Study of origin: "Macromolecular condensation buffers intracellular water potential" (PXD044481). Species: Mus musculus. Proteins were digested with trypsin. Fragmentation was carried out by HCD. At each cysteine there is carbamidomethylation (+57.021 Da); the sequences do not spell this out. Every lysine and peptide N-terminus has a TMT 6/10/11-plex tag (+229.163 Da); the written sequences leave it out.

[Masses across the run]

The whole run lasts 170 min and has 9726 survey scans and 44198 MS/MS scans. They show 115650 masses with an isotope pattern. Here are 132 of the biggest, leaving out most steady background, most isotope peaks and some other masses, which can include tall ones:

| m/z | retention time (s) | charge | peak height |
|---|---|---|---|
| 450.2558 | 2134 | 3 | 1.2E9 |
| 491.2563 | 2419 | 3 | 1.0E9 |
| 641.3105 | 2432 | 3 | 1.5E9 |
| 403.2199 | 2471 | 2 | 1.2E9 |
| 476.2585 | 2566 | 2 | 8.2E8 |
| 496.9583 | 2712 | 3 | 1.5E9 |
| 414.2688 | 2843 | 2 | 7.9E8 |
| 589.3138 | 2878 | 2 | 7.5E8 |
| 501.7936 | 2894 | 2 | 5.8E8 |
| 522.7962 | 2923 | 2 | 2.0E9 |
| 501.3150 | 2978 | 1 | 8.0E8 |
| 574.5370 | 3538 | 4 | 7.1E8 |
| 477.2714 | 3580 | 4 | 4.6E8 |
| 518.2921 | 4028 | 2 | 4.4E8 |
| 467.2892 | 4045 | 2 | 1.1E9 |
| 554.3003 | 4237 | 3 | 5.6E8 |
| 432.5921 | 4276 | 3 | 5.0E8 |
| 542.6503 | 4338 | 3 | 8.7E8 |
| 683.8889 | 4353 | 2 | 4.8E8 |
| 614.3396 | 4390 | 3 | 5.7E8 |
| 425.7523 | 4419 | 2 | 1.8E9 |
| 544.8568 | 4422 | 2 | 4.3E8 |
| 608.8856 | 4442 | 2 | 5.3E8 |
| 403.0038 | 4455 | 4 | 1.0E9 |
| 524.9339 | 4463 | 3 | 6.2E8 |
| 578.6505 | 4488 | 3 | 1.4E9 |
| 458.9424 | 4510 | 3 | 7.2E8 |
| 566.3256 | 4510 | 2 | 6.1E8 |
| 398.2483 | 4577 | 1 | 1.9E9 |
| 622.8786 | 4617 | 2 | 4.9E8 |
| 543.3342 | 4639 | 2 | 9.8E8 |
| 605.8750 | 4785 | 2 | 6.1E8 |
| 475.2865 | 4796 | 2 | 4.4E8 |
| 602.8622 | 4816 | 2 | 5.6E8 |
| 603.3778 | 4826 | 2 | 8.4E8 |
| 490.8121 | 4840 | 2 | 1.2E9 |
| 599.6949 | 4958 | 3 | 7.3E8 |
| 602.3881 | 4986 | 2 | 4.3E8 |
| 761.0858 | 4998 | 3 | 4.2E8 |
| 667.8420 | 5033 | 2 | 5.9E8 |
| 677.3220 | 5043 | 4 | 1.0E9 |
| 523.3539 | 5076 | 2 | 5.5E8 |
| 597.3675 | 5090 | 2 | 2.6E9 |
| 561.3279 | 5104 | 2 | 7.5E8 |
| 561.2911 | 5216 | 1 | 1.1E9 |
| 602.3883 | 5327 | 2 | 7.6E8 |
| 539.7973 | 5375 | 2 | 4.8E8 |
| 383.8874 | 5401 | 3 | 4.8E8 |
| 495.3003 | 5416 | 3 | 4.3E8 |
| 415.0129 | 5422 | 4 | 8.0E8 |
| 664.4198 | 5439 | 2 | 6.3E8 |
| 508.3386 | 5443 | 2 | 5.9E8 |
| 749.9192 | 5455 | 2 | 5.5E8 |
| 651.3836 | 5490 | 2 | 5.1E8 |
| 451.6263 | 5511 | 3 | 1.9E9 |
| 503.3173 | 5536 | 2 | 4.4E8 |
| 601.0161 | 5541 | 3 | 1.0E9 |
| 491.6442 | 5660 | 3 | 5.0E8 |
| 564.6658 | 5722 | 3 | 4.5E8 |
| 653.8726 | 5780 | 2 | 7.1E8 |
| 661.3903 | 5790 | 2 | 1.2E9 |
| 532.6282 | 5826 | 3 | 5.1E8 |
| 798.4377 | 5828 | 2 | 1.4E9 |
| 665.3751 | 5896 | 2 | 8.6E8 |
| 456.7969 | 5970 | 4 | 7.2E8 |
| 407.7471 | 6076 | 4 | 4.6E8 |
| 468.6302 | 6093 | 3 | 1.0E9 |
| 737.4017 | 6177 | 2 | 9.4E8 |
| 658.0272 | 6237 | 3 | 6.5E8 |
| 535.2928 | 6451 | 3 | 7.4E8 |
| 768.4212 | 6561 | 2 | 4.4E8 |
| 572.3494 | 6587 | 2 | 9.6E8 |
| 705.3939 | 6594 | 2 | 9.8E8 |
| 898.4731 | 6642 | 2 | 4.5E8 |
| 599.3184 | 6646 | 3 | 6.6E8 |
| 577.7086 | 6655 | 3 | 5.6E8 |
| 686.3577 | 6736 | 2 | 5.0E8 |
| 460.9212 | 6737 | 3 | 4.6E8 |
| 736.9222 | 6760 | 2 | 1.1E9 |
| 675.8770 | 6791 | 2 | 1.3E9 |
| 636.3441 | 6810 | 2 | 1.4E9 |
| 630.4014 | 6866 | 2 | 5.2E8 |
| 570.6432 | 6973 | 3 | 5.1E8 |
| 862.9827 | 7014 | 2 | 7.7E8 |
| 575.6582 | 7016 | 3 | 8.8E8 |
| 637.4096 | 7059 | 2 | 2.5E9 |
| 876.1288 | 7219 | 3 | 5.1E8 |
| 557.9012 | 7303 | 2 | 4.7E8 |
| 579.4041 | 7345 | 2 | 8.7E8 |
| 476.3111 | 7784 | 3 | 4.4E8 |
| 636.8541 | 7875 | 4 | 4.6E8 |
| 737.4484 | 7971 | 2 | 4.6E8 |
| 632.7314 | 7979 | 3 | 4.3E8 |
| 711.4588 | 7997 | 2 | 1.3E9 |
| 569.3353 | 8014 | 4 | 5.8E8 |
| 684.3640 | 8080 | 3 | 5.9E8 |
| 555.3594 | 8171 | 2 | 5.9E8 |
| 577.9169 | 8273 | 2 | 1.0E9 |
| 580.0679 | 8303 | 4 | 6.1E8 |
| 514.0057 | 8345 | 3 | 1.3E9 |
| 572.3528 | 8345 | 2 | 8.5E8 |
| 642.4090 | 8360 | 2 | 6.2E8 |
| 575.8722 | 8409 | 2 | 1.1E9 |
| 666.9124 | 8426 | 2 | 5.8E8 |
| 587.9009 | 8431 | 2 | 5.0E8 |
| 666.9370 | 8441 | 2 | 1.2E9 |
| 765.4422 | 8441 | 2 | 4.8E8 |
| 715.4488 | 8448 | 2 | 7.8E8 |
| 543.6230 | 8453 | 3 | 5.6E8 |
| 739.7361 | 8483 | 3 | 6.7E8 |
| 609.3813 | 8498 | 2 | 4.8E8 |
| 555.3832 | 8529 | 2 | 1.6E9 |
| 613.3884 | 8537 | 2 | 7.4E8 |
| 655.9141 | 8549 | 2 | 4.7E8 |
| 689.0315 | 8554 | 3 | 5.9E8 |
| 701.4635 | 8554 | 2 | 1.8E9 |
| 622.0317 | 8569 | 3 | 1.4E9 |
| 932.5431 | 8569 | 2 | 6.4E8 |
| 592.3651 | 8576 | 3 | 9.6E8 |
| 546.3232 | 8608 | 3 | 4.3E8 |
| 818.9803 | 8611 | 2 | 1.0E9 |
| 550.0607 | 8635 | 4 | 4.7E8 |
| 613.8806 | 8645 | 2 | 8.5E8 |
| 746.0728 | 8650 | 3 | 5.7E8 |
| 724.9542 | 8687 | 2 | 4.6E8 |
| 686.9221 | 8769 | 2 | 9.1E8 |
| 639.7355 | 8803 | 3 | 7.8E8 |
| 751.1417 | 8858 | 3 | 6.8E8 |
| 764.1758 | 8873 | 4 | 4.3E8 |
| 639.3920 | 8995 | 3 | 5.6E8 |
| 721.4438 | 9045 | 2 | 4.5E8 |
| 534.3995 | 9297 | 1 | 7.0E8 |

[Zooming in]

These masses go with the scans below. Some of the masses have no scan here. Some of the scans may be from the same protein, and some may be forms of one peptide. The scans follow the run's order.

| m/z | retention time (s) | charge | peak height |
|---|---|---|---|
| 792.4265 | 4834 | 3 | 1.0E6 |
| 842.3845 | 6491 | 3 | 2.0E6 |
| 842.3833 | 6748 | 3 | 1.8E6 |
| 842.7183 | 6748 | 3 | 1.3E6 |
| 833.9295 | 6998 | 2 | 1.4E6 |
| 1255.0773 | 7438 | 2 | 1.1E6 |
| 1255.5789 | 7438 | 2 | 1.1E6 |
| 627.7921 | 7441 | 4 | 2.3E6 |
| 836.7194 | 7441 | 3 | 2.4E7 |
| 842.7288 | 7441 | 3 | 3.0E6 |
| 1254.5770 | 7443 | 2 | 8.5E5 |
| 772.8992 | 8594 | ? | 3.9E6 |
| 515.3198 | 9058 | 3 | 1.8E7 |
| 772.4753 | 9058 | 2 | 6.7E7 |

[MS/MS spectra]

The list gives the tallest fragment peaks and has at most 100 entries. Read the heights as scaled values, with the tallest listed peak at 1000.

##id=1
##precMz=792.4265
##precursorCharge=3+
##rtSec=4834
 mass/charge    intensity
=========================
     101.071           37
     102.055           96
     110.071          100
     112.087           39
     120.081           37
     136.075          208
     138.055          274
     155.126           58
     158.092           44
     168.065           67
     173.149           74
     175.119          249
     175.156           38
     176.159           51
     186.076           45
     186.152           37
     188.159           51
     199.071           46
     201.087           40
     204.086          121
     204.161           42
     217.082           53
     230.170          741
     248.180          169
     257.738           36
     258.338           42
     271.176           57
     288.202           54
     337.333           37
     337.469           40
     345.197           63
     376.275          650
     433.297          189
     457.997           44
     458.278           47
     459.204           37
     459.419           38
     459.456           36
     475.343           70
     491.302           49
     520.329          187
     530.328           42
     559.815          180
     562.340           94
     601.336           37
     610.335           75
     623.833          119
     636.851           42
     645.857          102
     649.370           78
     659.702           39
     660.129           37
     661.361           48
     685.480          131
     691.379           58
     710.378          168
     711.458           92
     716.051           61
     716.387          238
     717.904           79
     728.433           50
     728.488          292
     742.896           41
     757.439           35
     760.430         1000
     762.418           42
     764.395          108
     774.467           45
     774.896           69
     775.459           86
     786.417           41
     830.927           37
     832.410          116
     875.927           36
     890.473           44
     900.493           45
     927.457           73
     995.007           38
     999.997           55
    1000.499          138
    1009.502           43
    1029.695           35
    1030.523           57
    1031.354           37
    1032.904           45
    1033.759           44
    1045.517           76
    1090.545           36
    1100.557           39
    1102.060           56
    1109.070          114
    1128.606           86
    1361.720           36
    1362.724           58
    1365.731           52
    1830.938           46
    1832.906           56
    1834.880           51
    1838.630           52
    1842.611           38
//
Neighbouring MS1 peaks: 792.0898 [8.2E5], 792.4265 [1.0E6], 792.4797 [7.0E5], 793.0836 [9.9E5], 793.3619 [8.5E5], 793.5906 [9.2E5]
Fragment matches: -
Sequence: no peptide assigned

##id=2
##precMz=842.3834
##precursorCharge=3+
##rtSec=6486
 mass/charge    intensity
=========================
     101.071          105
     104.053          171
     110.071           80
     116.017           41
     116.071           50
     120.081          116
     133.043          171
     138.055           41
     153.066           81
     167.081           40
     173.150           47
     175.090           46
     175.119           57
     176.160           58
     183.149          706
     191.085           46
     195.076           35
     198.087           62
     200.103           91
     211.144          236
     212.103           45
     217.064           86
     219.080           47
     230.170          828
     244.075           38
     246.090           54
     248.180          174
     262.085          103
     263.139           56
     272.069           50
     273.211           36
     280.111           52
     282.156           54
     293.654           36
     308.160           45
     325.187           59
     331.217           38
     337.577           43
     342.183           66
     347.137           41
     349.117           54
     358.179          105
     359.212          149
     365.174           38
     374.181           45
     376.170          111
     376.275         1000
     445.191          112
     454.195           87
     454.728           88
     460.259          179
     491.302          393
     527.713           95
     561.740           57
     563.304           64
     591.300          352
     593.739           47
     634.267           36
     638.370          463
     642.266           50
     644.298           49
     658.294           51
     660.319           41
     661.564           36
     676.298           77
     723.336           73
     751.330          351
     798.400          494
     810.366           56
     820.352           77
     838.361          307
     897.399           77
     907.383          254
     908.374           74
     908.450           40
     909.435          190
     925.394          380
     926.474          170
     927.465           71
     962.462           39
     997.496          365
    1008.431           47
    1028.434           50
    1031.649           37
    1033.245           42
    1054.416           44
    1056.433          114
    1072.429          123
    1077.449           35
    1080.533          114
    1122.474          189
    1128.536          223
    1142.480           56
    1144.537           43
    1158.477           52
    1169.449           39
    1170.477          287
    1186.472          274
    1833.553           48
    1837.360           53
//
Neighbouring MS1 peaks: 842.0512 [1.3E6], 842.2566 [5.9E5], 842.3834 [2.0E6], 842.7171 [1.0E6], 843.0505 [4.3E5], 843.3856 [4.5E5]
Fragment matches: y1 376.275, y2 491.302, y3 638.370, y4 798.400, y6 997.496, y7 1128.536, b1 359.212, b2 460.259, b3 591.300, b4 751.330, b5 838.361, b6 925.394, b7 1072.429, b8 1186.472, y5-H2O 908.450, y5-NH3 909.435, y5-H2O^2 454.728, b5-H2O 820.352, b6-H2O 907.383, b7-CH4SO 1008.431, b7-H2O 1054.416, b8-CH4SO 1122.474, b8-NH3 1169.449, a1 331.217, a3 563.304, a4 723.336, a5 810.366, a6 897.399, a8 1158.477, internal-PI-CO 183.149, internal-AQ 200.103, internal-PI 211.144, internal-NP 212.103, internal-M[+15.9949]N 262.085, internal-NPI 325.187, internal-PIM 342.183, internal-SM[+15.9949]N 349.117, Q immonium 101.071, M immonium 104.053, F immonium 120.081, C(cam) immonium 133.043, whole tag 230.170
Sequence: ETMCSSM[+15.9949]NPIMAQCFDK isolated at M+1 [0.99]
Source protein: Unconventional myosin-Ic (Myo1c, Q9WTI7)

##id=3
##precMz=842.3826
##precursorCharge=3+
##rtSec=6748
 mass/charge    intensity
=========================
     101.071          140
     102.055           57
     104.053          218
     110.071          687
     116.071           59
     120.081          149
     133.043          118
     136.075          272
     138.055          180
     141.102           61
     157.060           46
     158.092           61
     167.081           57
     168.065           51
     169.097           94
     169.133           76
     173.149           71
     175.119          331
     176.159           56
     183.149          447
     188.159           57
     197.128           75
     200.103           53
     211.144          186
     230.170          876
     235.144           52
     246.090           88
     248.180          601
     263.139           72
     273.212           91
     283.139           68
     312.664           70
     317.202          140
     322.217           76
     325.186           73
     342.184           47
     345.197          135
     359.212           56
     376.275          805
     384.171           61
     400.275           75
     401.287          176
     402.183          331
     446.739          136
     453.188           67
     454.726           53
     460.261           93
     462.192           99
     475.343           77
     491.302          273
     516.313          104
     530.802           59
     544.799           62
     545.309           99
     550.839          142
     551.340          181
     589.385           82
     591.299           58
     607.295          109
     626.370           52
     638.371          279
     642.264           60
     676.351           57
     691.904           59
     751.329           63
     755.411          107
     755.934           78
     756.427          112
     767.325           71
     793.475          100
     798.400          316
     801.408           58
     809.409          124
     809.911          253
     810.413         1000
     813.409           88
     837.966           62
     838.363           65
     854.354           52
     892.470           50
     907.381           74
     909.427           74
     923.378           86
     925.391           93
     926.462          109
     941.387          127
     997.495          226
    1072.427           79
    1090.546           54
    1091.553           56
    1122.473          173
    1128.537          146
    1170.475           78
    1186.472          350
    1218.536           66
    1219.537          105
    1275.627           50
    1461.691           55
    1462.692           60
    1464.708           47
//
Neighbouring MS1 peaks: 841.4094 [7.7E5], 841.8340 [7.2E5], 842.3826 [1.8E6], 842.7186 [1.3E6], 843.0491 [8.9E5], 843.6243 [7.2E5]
Fragment matches: y1 376.275, y2 491.302, y3 638.371, y4 798.400, y5 926.462, y6 997.495, y7 1128.537, b1 359.212, b2 460.261, b3 607.295, b4 767.325, b5 854.354, b6 941.387, b7 1072.427, b8 1186.472, y5-NH3 909.427, y5-H2O^2 454.726, b6-H2O 923.378, b8-CH4SO 1122.473, internal-NPI 325.186, internal-PIM 342.184, Q immonium 101.071, E immonium 102.055, M immonium 104.053, F immonium 120.081, C(cam) immonium 133.043, whole tag 230.170
Sequence: ETM[+15.9949]CSSMNPIMAQCFDK isolated at M+1 [0.85]; alternatively ETMCSSM[+15.9949]NPIMAQCFDK isolated at M+1 [0.10]
Positional isomers that this scan does not fully resolve.
Source protein: Unconventional myosin-Ic (Myo1c, Q9WTI7)

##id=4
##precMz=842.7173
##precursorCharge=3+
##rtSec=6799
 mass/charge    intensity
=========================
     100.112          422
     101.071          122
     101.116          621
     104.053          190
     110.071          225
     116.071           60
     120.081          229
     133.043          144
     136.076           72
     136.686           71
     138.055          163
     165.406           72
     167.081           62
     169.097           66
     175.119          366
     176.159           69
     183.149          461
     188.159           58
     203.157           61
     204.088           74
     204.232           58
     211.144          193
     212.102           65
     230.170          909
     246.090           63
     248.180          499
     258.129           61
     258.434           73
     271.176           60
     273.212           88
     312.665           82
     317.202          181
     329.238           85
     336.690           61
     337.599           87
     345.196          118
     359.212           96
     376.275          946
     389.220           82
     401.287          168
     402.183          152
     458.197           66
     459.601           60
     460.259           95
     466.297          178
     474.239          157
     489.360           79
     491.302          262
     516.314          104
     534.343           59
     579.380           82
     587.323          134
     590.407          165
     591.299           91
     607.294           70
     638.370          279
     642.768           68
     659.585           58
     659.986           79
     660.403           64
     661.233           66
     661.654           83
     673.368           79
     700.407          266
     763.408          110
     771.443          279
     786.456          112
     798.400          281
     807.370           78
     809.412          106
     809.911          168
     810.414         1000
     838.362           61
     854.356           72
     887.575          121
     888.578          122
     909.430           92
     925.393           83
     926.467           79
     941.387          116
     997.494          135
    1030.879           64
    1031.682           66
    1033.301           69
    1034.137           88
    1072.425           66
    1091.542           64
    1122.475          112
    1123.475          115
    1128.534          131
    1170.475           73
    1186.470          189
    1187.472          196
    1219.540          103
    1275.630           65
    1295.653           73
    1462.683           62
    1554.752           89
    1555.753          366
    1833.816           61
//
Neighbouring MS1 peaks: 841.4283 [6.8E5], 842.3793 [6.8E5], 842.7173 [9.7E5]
Fragment matches: y1 376.275, y2 491.302, y3 638.370, y4 798.400, y6 997.494, y7 1128.534, b1 359.212, b2 460.259, b3 607.294, b5 854.356, b6 941.387, b7 1072.425, b8 1186.470, y5-NH3 909.430, b8-CH4SO 1122.475, Q immonium 101.071, M immonium 104.053, F immonium 120.081, C(cam) immonium 133.043, whole tag 230.170, b8-CH4SO M+1 1123.475, b8 M+1 1187.472
Sequence: ETM[+15.9949]CSSMNPIMAQCFDK isolated at M+2 [0.55]; alternatively ETMCSSM[+15.9949]NPIMAQCFDK isolated at M+2 [0.40]
Positional isomers that this scan does not fully resolve.
Source protein: Unconventional myosin-Ic (Myo1c, Q9WTI7)

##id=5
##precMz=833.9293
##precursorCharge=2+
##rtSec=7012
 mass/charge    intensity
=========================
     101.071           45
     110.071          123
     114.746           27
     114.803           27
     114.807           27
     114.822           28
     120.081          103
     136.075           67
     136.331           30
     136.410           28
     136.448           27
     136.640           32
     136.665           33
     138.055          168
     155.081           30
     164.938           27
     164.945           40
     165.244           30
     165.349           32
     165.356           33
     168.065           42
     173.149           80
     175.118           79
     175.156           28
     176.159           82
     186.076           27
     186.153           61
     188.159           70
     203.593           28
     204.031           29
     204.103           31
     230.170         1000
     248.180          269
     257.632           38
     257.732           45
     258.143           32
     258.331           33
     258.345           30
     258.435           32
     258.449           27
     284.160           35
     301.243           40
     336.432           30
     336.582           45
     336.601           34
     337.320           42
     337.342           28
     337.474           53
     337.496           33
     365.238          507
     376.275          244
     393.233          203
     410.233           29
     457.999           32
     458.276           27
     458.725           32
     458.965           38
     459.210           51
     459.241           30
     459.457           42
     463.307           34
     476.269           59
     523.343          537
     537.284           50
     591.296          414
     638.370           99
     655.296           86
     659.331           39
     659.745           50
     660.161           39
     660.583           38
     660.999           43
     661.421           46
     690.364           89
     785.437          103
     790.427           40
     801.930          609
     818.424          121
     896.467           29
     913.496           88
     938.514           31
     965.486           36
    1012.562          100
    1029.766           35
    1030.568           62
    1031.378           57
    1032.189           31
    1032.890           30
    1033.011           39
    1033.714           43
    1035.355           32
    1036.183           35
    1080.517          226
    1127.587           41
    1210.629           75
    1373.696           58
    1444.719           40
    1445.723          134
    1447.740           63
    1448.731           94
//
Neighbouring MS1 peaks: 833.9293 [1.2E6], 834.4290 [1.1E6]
Fragment matches: y1 376.275, y2 523.343, y3 638.370, y4 785.437, y5 913.496, y6 1012.562, y7 1127.587, b1 393.233, b3 655.296, y5-NH3 896.467, y8-CH4SO 1210.629, b2-CH4SO 476.269, b3-CH4SO 591.296, b4-CH4SO 690.364, b5-CH4SO 818.424, b6-CH4SO 965.486, b7-CH4SO 1080.517, a1 365.238, precursor-CH4SO^2 801.930, Q immonium 101.071, F immonium 120.081, Y immonium 136.075, whole tag 230.170
Sequence: YM[+15.9949]DVQFDFK [0.99]
Source protein: Unconventional myosin-Ic (Myo1c, Q9WTI7)

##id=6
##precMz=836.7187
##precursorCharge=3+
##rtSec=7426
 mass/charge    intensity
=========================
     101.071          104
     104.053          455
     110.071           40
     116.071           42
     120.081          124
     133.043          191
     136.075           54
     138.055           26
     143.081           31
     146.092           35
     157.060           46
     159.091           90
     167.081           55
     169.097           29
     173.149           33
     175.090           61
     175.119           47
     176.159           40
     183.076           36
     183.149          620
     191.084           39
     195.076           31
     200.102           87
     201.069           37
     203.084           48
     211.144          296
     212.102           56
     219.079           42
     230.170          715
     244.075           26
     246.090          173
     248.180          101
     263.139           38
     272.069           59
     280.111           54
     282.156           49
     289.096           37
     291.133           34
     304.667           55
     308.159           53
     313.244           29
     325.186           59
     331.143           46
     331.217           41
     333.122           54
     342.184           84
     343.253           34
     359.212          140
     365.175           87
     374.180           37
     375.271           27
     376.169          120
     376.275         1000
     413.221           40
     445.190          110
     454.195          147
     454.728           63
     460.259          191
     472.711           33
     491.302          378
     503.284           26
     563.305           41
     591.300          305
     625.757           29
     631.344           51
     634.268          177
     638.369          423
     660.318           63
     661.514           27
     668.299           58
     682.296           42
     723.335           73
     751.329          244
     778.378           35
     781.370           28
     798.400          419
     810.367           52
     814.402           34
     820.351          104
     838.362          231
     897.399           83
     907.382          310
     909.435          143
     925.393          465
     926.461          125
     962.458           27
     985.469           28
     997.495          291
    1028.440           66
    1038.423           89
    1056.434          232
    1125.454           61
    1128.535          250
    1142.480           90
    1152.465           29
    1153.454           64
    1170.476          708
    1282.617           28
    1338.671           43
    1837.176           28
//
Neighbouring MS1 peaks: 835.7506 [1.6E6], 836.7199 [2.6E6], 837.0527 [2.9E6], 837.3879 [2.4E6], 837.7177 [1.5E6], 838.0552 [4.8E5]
Fragment matches: y1 376.275, y2 491.302, y3 638.369, y4 798.400, y5 926.461, y6 997.495, y7 1128.535, y9 1338.671, b1 359.212, b2 460.259, b3 591.300, b4 751.329, b5 838.362, b6 925.393, b7 1056.434, b8 1170.476, y4-NH3 781.370, y5-NH3 909.435, y5-H2O^2 454.728, b5-H2O 820.351, b6-H2O 907.382, b7-H2O 1038.423, b8-H2O 1152.465, b8-NH3 1153.454, a1 331.217, a3 563.305, a4 723.335, a5 810.367, a6 897.399, a7 1028.440, a8 1142.480, internal-MA-CO 175.090, internal-PI-CO 183.149, internal-SM-CO 191.084, internal-AQ 200.102, internal-SM-H2O 201.069, internal-MA 203.084, internal-PI 211.144, internal-NP 212.102, internal-SM 219.079, internal-MN 246.090, internal-QC 289.096, internal-NPI 325.186, internal-MAQ 331.143, internal-SMN 333.122, internal-PIM 342.184, internal-PIMA 413.221, Q immonium 101.071, M immonium 104.053, F immonium 120.081, C(cam) immonium 133.043, whole tag 230.170
Sequence: ETMCSSMNPIMAQCFDK [0.99]
Source protein: Unconventional myosin-Ic (Myo1c, Q9WTI7)

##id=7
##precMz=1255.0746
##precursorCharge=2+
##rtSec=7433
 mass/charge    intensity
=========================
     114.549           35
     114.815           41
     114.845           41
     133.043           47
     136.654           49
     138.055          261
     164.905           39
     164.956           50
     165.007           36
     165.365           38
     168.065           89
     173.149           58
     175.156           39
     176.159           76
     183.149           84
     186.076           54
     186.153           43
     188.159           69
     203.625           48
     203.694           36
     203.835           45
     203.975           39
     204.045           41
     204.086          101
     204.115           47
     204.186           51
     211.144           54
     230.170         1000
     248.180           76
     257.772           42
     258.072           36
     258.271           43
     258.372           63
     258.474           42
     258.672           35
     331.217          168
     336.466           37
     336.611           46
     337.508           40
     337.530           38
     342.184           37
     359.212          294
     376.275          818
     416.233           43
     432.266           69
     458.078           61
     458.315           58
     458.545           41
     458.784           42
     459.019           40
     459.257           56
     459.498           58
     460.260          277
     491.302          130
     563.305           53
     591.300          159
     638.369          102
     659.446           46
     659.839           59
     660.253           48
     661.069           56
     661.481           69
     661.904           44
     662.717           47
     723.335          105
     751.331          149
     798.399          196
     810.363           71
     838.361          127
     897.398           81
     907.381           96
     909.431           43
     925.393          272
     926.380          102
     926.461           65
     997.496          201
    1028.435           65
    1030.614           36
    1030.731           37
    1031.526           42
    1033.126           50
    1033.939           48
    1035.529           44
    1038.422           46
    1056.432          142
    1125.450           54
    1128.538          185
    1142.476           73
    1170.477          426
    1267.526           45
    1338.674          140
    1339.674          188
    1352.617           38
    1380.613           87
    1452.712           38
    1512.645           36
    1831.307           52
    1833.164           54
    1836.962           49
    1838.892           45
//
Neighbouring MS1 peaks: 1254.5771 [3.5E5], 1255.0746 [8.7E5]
Fragment matches: y1 376.275, y2 491.302, y3 638.369, y4 798.399, y5 926.461, y6 997.496, y7 1128.538, y9 1338.674, y10 1452.712, b1 359.212, b2 460.260, b3 591.300, b4 751.331, b5 838.361, b6 925.393, b7 1056.432, b8 1170.477, b9 1267.526, b10 1380.613, y5-NH3 909.431, b6-H2O 907.381, b7-H2O 1038.422, a1 331.217, a2 432.266, a3 563.305, a4 723.335, a5 810.363, a6 897.398, a7 1028.435, a8 1142.476, a10 1352.617, internal-PI-CO 183.149, internal-PI 211.144, internal-PIM 342.184, C(cam) immonium 133.043, whole tag 230.170, y9 M+1 1339.674
Sequence: ETMCSSMNPIMAQCFDK isolated at M+1 [0.99]
Source protein: Unconventional myosin-Ic (Myo1c, Q9WTI7)

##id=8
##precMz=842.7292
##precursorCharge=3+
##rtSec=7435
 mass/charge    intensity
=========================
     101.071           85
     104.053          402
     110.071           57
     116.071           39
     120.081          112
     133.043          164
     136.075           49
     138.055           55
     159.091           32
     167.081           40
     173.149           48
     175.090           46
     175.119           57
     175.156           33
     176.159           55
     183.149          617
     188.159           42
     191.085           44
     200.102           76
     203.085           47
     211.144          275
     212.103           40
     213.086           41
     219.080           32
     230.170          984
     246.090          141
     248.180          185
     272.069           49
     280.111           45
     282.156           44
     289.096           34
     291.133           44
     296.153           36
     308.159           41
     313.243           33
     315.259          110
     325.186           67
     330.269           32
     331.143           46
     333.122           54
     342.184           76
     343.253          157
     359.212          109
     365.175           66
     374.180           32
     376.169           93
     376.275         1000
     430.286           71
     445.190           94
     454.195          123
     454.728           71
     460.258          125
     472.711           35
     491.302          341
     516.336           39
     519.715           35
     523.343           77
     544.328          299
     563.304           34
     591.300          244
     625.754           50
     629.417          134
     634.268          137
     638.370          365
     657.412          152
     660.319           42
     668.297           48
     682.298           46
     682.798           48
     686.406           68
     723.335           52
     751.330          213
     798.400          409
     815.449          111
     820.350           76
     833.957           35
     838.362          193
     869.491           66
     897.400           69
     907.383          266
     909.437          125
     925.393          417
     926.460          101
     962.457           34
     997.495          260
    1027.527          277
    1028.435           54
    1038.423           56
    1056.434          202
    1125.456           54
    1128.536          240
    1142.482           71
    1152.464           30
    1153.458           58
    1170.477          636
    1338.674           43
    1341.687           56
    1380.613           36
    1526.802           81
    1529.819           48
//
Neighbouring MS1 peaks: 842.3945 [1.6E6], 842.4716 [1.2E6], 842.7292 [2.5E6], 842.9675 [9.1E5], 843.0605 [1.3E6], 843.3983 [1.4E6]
Fragment matches: y1 376.275, y2 491.302, y3 638.370, y4 798.400, y5 926.460, y6 997.495, b1 359.212, b2 460.258, b3 591.300, b4 751.330, b5 838.362, b6 925.393, b7 1056.434, b8 1170.477, b10 1380.613, y5-NH3 909.437, y5-H2O^2 454.728, b5-H2O 820.350, b6-H2O 907.383, b7-H2O 1038.423, b8-H2O 1152.464, b8-NH3 1153.458, a3 563.304, a4 723.335, a6 897.400, a7 1028.435, a8 1142.482, internal-PI-CO 183.149, internal-SM-CO 191.085, internal-AQ 200.102, internal-PI 211.144, internal-NP 212.103, internal-SM 219.080, internal-MN 246.090, internal-QC 289.096, internal-NPI 325.186, internal-SMN 333.122, Q immonium 101.071, M immonium 104.053, F immonium 120.081, C(cam) immonium 133.043, whole tag 230.170
Sequence: ETMCSSMNPIM[+15.9949]AQCFDK isolated at M+2 [0.80]; alternatively ETMCSSMNP[+15.9949]IMAQCFDK isolated at M+2 [0.10]
Positional isomers that this scan does not fully resolve.
Source protein: Unconventional myosin-Ic (Myo1c, Q9WTI7)

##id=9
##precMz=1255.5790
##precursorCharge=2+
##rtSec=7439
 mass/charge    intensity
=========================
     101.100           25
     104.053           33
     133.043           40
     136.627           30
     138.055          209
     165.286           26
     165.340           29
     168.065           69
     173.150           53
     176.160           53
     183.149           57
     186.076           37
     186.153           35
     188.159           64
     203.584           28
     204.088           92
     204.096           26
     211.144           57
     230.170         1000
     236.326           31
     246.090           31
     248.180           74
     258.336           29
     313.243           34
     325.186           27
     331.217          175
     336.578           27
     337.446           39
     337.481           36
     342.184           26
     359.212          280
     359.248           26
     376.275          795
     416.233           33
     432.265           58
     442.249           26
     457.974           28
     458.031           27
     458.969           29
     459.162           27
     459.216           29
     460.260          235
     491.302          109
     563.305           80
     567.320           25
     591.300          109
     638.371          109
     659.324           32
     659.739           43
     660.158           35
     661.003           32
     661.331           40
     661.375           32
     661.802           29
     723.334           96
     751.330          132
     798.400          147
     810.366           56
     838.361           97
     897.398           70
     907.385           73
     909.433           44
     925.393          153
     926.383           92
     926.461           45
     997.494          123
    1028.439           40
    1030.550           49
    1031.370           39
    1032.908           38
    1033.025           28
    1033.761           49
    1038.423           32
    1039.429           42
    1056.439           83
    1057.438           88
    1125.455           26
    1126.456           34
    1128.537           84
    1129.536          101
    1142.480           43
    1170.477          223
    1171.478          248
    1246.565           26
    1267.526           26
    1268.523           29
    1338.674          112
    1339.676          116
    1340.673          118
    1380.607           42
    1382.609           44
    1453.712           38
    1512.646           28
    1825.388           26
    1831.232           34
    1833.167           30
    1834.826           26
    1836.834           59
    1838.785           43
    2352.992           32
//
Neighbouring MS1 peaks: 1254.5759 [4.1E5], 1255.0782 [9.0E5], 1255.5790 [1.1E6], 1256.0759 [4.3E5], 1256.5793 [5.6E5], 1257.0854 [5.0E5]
Fragment matches: y1 376.275, y2 491.302, y3 638.371, y4 798.400, y5 926.461, y6 997.494, y7 1128.537, y9 1338.674, b1 359.212, b2 460.260, b3 591.300, b4 751.330, b5 838.361, b6 925.393, b7 1056.439, b8 1170.477, b9 1267.526, b10 1380.607, y1-NH3 359.248, y5-NH3 909.433, y9-NH3^2 661.331, b2-H2O 442.249, b6-H2O 907.385, b7-H2O 1038.423, a1 331.217, a2 432.265, a3 563.305, a4 723.334, a5 810.366, a6 897.398, a7 1028.439, a8 1142.480, internal-PI-CO 183.149, internal-PI 211.144, internal-MN 246.090, internal-NPI 325.186, internal-PIM 342.184, M immonium 104.053, C(cam) immonium 133.043, whole tag 230.170, b7-H2O M+1 1039.429, b7 M+1 1057.438, y7 M+1 1129.536, b8 M+1 1171.478, b9 M+1 1268.523, y9 M+1 1339.676, y9 M+2 1340.673
Sequence: ETMCSSMNPIMAQCFDK isolated at M+2 [0.99]
Source protein: Unconventional myosin-Ic (Myo1c, Q9WTI7)

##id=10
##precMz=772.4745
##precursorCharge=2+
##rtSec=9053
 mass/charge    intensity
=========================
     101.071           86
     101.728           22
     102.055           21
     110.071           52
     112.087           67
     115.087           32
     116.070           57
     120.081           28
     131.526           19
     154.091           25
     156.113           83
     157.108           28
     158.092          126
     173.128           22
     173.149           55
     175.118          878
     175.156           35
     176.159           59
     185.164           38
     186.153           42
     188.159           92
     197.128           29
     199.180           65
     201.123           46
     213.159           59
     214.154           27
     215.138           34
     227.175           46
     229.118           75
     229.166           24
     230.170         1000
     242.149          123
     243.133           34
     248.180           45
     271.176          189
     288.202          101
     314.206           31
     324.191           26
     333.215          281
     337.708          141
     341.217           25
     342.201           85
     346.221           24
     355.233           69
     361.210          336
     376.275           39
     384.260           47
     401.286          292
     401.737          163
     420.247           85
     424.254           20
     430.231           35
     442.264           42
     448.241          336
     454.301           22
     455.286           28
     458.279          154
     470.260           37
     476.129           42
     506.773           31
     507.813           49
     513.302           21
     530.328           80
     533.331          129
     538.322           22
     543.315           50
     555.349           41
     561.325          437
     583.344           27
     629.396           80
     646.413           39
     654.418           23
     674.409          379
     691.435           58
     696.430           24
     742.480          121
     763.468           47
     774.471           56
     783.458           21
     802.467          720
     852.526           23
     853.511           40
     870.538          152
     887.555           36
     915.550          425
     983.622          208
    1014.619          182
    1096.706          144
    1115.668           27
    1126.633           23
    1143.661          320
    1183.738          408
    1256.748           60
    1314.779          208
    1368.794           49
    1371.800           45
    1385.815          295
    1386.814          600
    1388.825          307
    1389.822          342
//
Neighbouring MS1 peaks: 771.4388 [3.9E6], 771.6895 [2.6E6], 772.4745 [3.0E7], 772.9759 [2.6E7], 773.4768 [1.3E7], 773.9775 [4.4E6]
Fragment matches: y1 175.118, y2 288.202, y3 401.286, y4 530.328, y5 629.396, y6 742.480, y7 870.538, y8 983.622, y9 1096.706, y10 1183.738, b1 361.210, b2 448.241, b3 561.325, b4 674.409, b5 802.467, b6 915.550, b7 1014.619, b8 1143.661, b9 1256.748, y1-H2O 157.108, y1-NH3 158.092, y2-NH3 271.176, y3-NH3 384.260, y4-NH3 513.302, y7-H2O 852.526, y7-NH3 853.511, b2-H2O 430.231, b3-H2O 543.315, b8-NH3 1126.633, a1 333.215, a2 420.247, a3 533.331, a4 646.413, a5 774.471, a6 887.555, a8 1115.668, precursor-H2O^2 763.468, internal-SL-CO 173.128, internal-LV-CO 185.164, internal-LL-CO 199.180, internal-SL 201.123, internal-LV 213.159, internal-LQ-CO 214.154, internal-EI-CO 215.138, internal-LL 227.175, internal-VE 229.118, internal-LQ 242.149, internal-EI 243.133, internal-SLL 314.206, internal-LVE-H2O 324.191, internal-QLV 341.217, internal-LVE 342.201, internal-LLQ 355.233, internal-SLLQ 442.264, internal-LQLV 454.301, internal-LVEI 455.286, internal-QLVE 470.260, Q immonium 101.071, E immonium 102.055, R-NH3 immonium 112.087, whole tag 230.170
Sequence: MSLLQLVEILR [0.99]
Source protein: Unconventional myosin-Ic (Myo1c, Q9WTI7)

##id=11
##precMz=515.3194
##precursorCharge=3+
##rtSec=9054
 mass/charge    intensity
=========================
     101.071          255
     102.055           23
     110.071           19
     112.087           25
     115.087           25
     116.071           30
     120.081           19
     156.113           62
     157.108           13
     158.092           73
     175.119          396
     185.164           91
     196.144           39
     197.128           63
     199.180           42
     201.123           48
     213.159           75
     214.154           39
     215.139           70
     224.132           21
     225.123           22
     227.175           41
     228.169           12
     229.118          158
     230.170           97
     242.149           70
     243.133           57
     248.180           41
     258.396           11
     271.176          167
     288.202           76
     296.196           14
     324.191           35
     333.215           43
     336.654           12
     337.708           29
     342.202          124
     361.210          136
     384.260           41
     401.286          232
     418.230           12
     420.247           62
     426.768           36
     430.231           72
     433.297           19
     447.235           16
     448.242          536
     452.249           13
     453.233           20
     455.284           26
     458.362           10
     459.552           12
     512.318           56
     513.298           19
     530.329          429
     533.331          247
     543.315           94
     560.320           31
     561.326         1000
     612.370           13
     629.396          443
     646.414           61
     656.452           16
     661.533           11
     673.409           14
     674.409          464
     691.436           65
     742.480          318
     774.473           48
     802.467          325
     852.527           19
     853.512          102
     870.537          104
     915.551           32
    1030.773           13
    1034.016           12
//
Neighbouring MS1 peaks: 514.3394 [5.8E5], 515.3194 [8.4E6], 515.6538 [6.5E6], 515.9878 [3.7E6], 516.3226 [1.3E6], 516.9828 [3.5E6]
The same neutral mass as scan 10, at another charge and at about the same time. Shared peaks include scan 10's b6, y1, y2, y3, y4, y5, y6 and y7.
Fragment matches: y1 175.119, y2 288.202, y3 401.286, y4 530.329, y5 629.396, y6 742.480, y7 870.537, b1 361.210, b2 448.242, b3 561.326, b4 674.409, b5 802.467, b6 915.551, y1-H2O 157.108, y1-NH3 158.092, y2-NH3 271.176, y3-NH3 384.260, y4-H2O 512.318, y4-NH3 513.298, y5-NH3 612.370, y7-H2O 852.527, y7-NH3 853.512, y7-H2O^2 426.768, b2-H2O 430.231, b3-H2O 543.315, a1 333.215, a2 420.247, a3 533.331, a4 646.414, a5 774.473, internal-LV-CO 185.164, internal-LL-CO 199.180, internal-SL 201.123, internal-LV 213.159, internal-LQ-CO 214.154, internal-EI-CO 215.139, internal-EI-H2O 225.123, internal-LL 227.175, internal-VE 229.118, internal-LQ 242.149, internal-EI 243.133, internal-LVE-H2O 324.191, internal-LVE 342.202, internal-LVEI 455.284, Q immonium 101.071, E immonium 102.055, R-NH3 immonium 112.087, whole tag 230.170
Sequence: MSLLQLVEILR [0.99]
Source protein: Unconventional myosin-Ic (Myo1c, Q9WTI7)

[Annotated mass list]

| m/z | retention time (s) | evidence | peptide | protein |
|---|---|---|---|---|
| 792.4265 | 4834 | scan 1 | unknown | - |
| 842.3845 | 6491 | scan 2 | ETMCSSM[+15.9949]NPIMAQCFDK isolated at M+1 | Myo1c |
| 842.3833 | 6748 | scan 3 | ETM[+15.9949]CSSMNPIMAQCFDK isolated at M+1 (site uncertain) | Myo1c |
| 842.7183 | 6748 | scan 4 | ETM[+15.9949]CSSMNPIMAQCFDK isolated at M+2 (site uncertain) | Myo1c |
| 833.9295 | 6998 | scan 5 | YM[+15.9949]DVQFDFK | Myo1c |
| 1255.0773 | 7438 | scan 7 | ETMCSSMNPIMAQCFDK isolated at M+1 | Myo1c |
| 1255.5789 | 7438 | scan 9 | ETMCSSMNPIMAQCFDK isolated at M+2 | Myo1c |
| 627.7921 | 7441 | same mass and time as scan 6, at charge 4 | ETMCSSMNPIMAQCFDK | Myo1c |
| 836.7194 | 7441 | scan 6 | ETMCSSMNPIMAQCFDK | Myo1c |
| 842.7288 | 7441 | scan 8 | ETMCSSMNPIM[+15.9949]AQCFDK isolated at M+2 (site uncertain) | Myo1c |
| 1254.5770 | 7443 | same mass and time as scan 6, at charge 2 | ETMCSSMNPIMAQCFDK | Myo1c |
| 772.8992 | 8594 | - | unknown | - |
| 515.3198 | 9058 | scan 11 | MSLLQLVEILR | Myo1c |
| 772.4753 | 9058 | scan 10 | MSLLQLVEILR | Myo1c |

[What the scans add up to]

- Scans 2, 3, 4, 5, 6, 7, 8, 9, 10 and 11: 3 peptides of Unconventional myosin-Ic (Myo1c, Q9WTI7). These scans cover residues 201-209, 572-588 and 606-616 of its 1063 residues.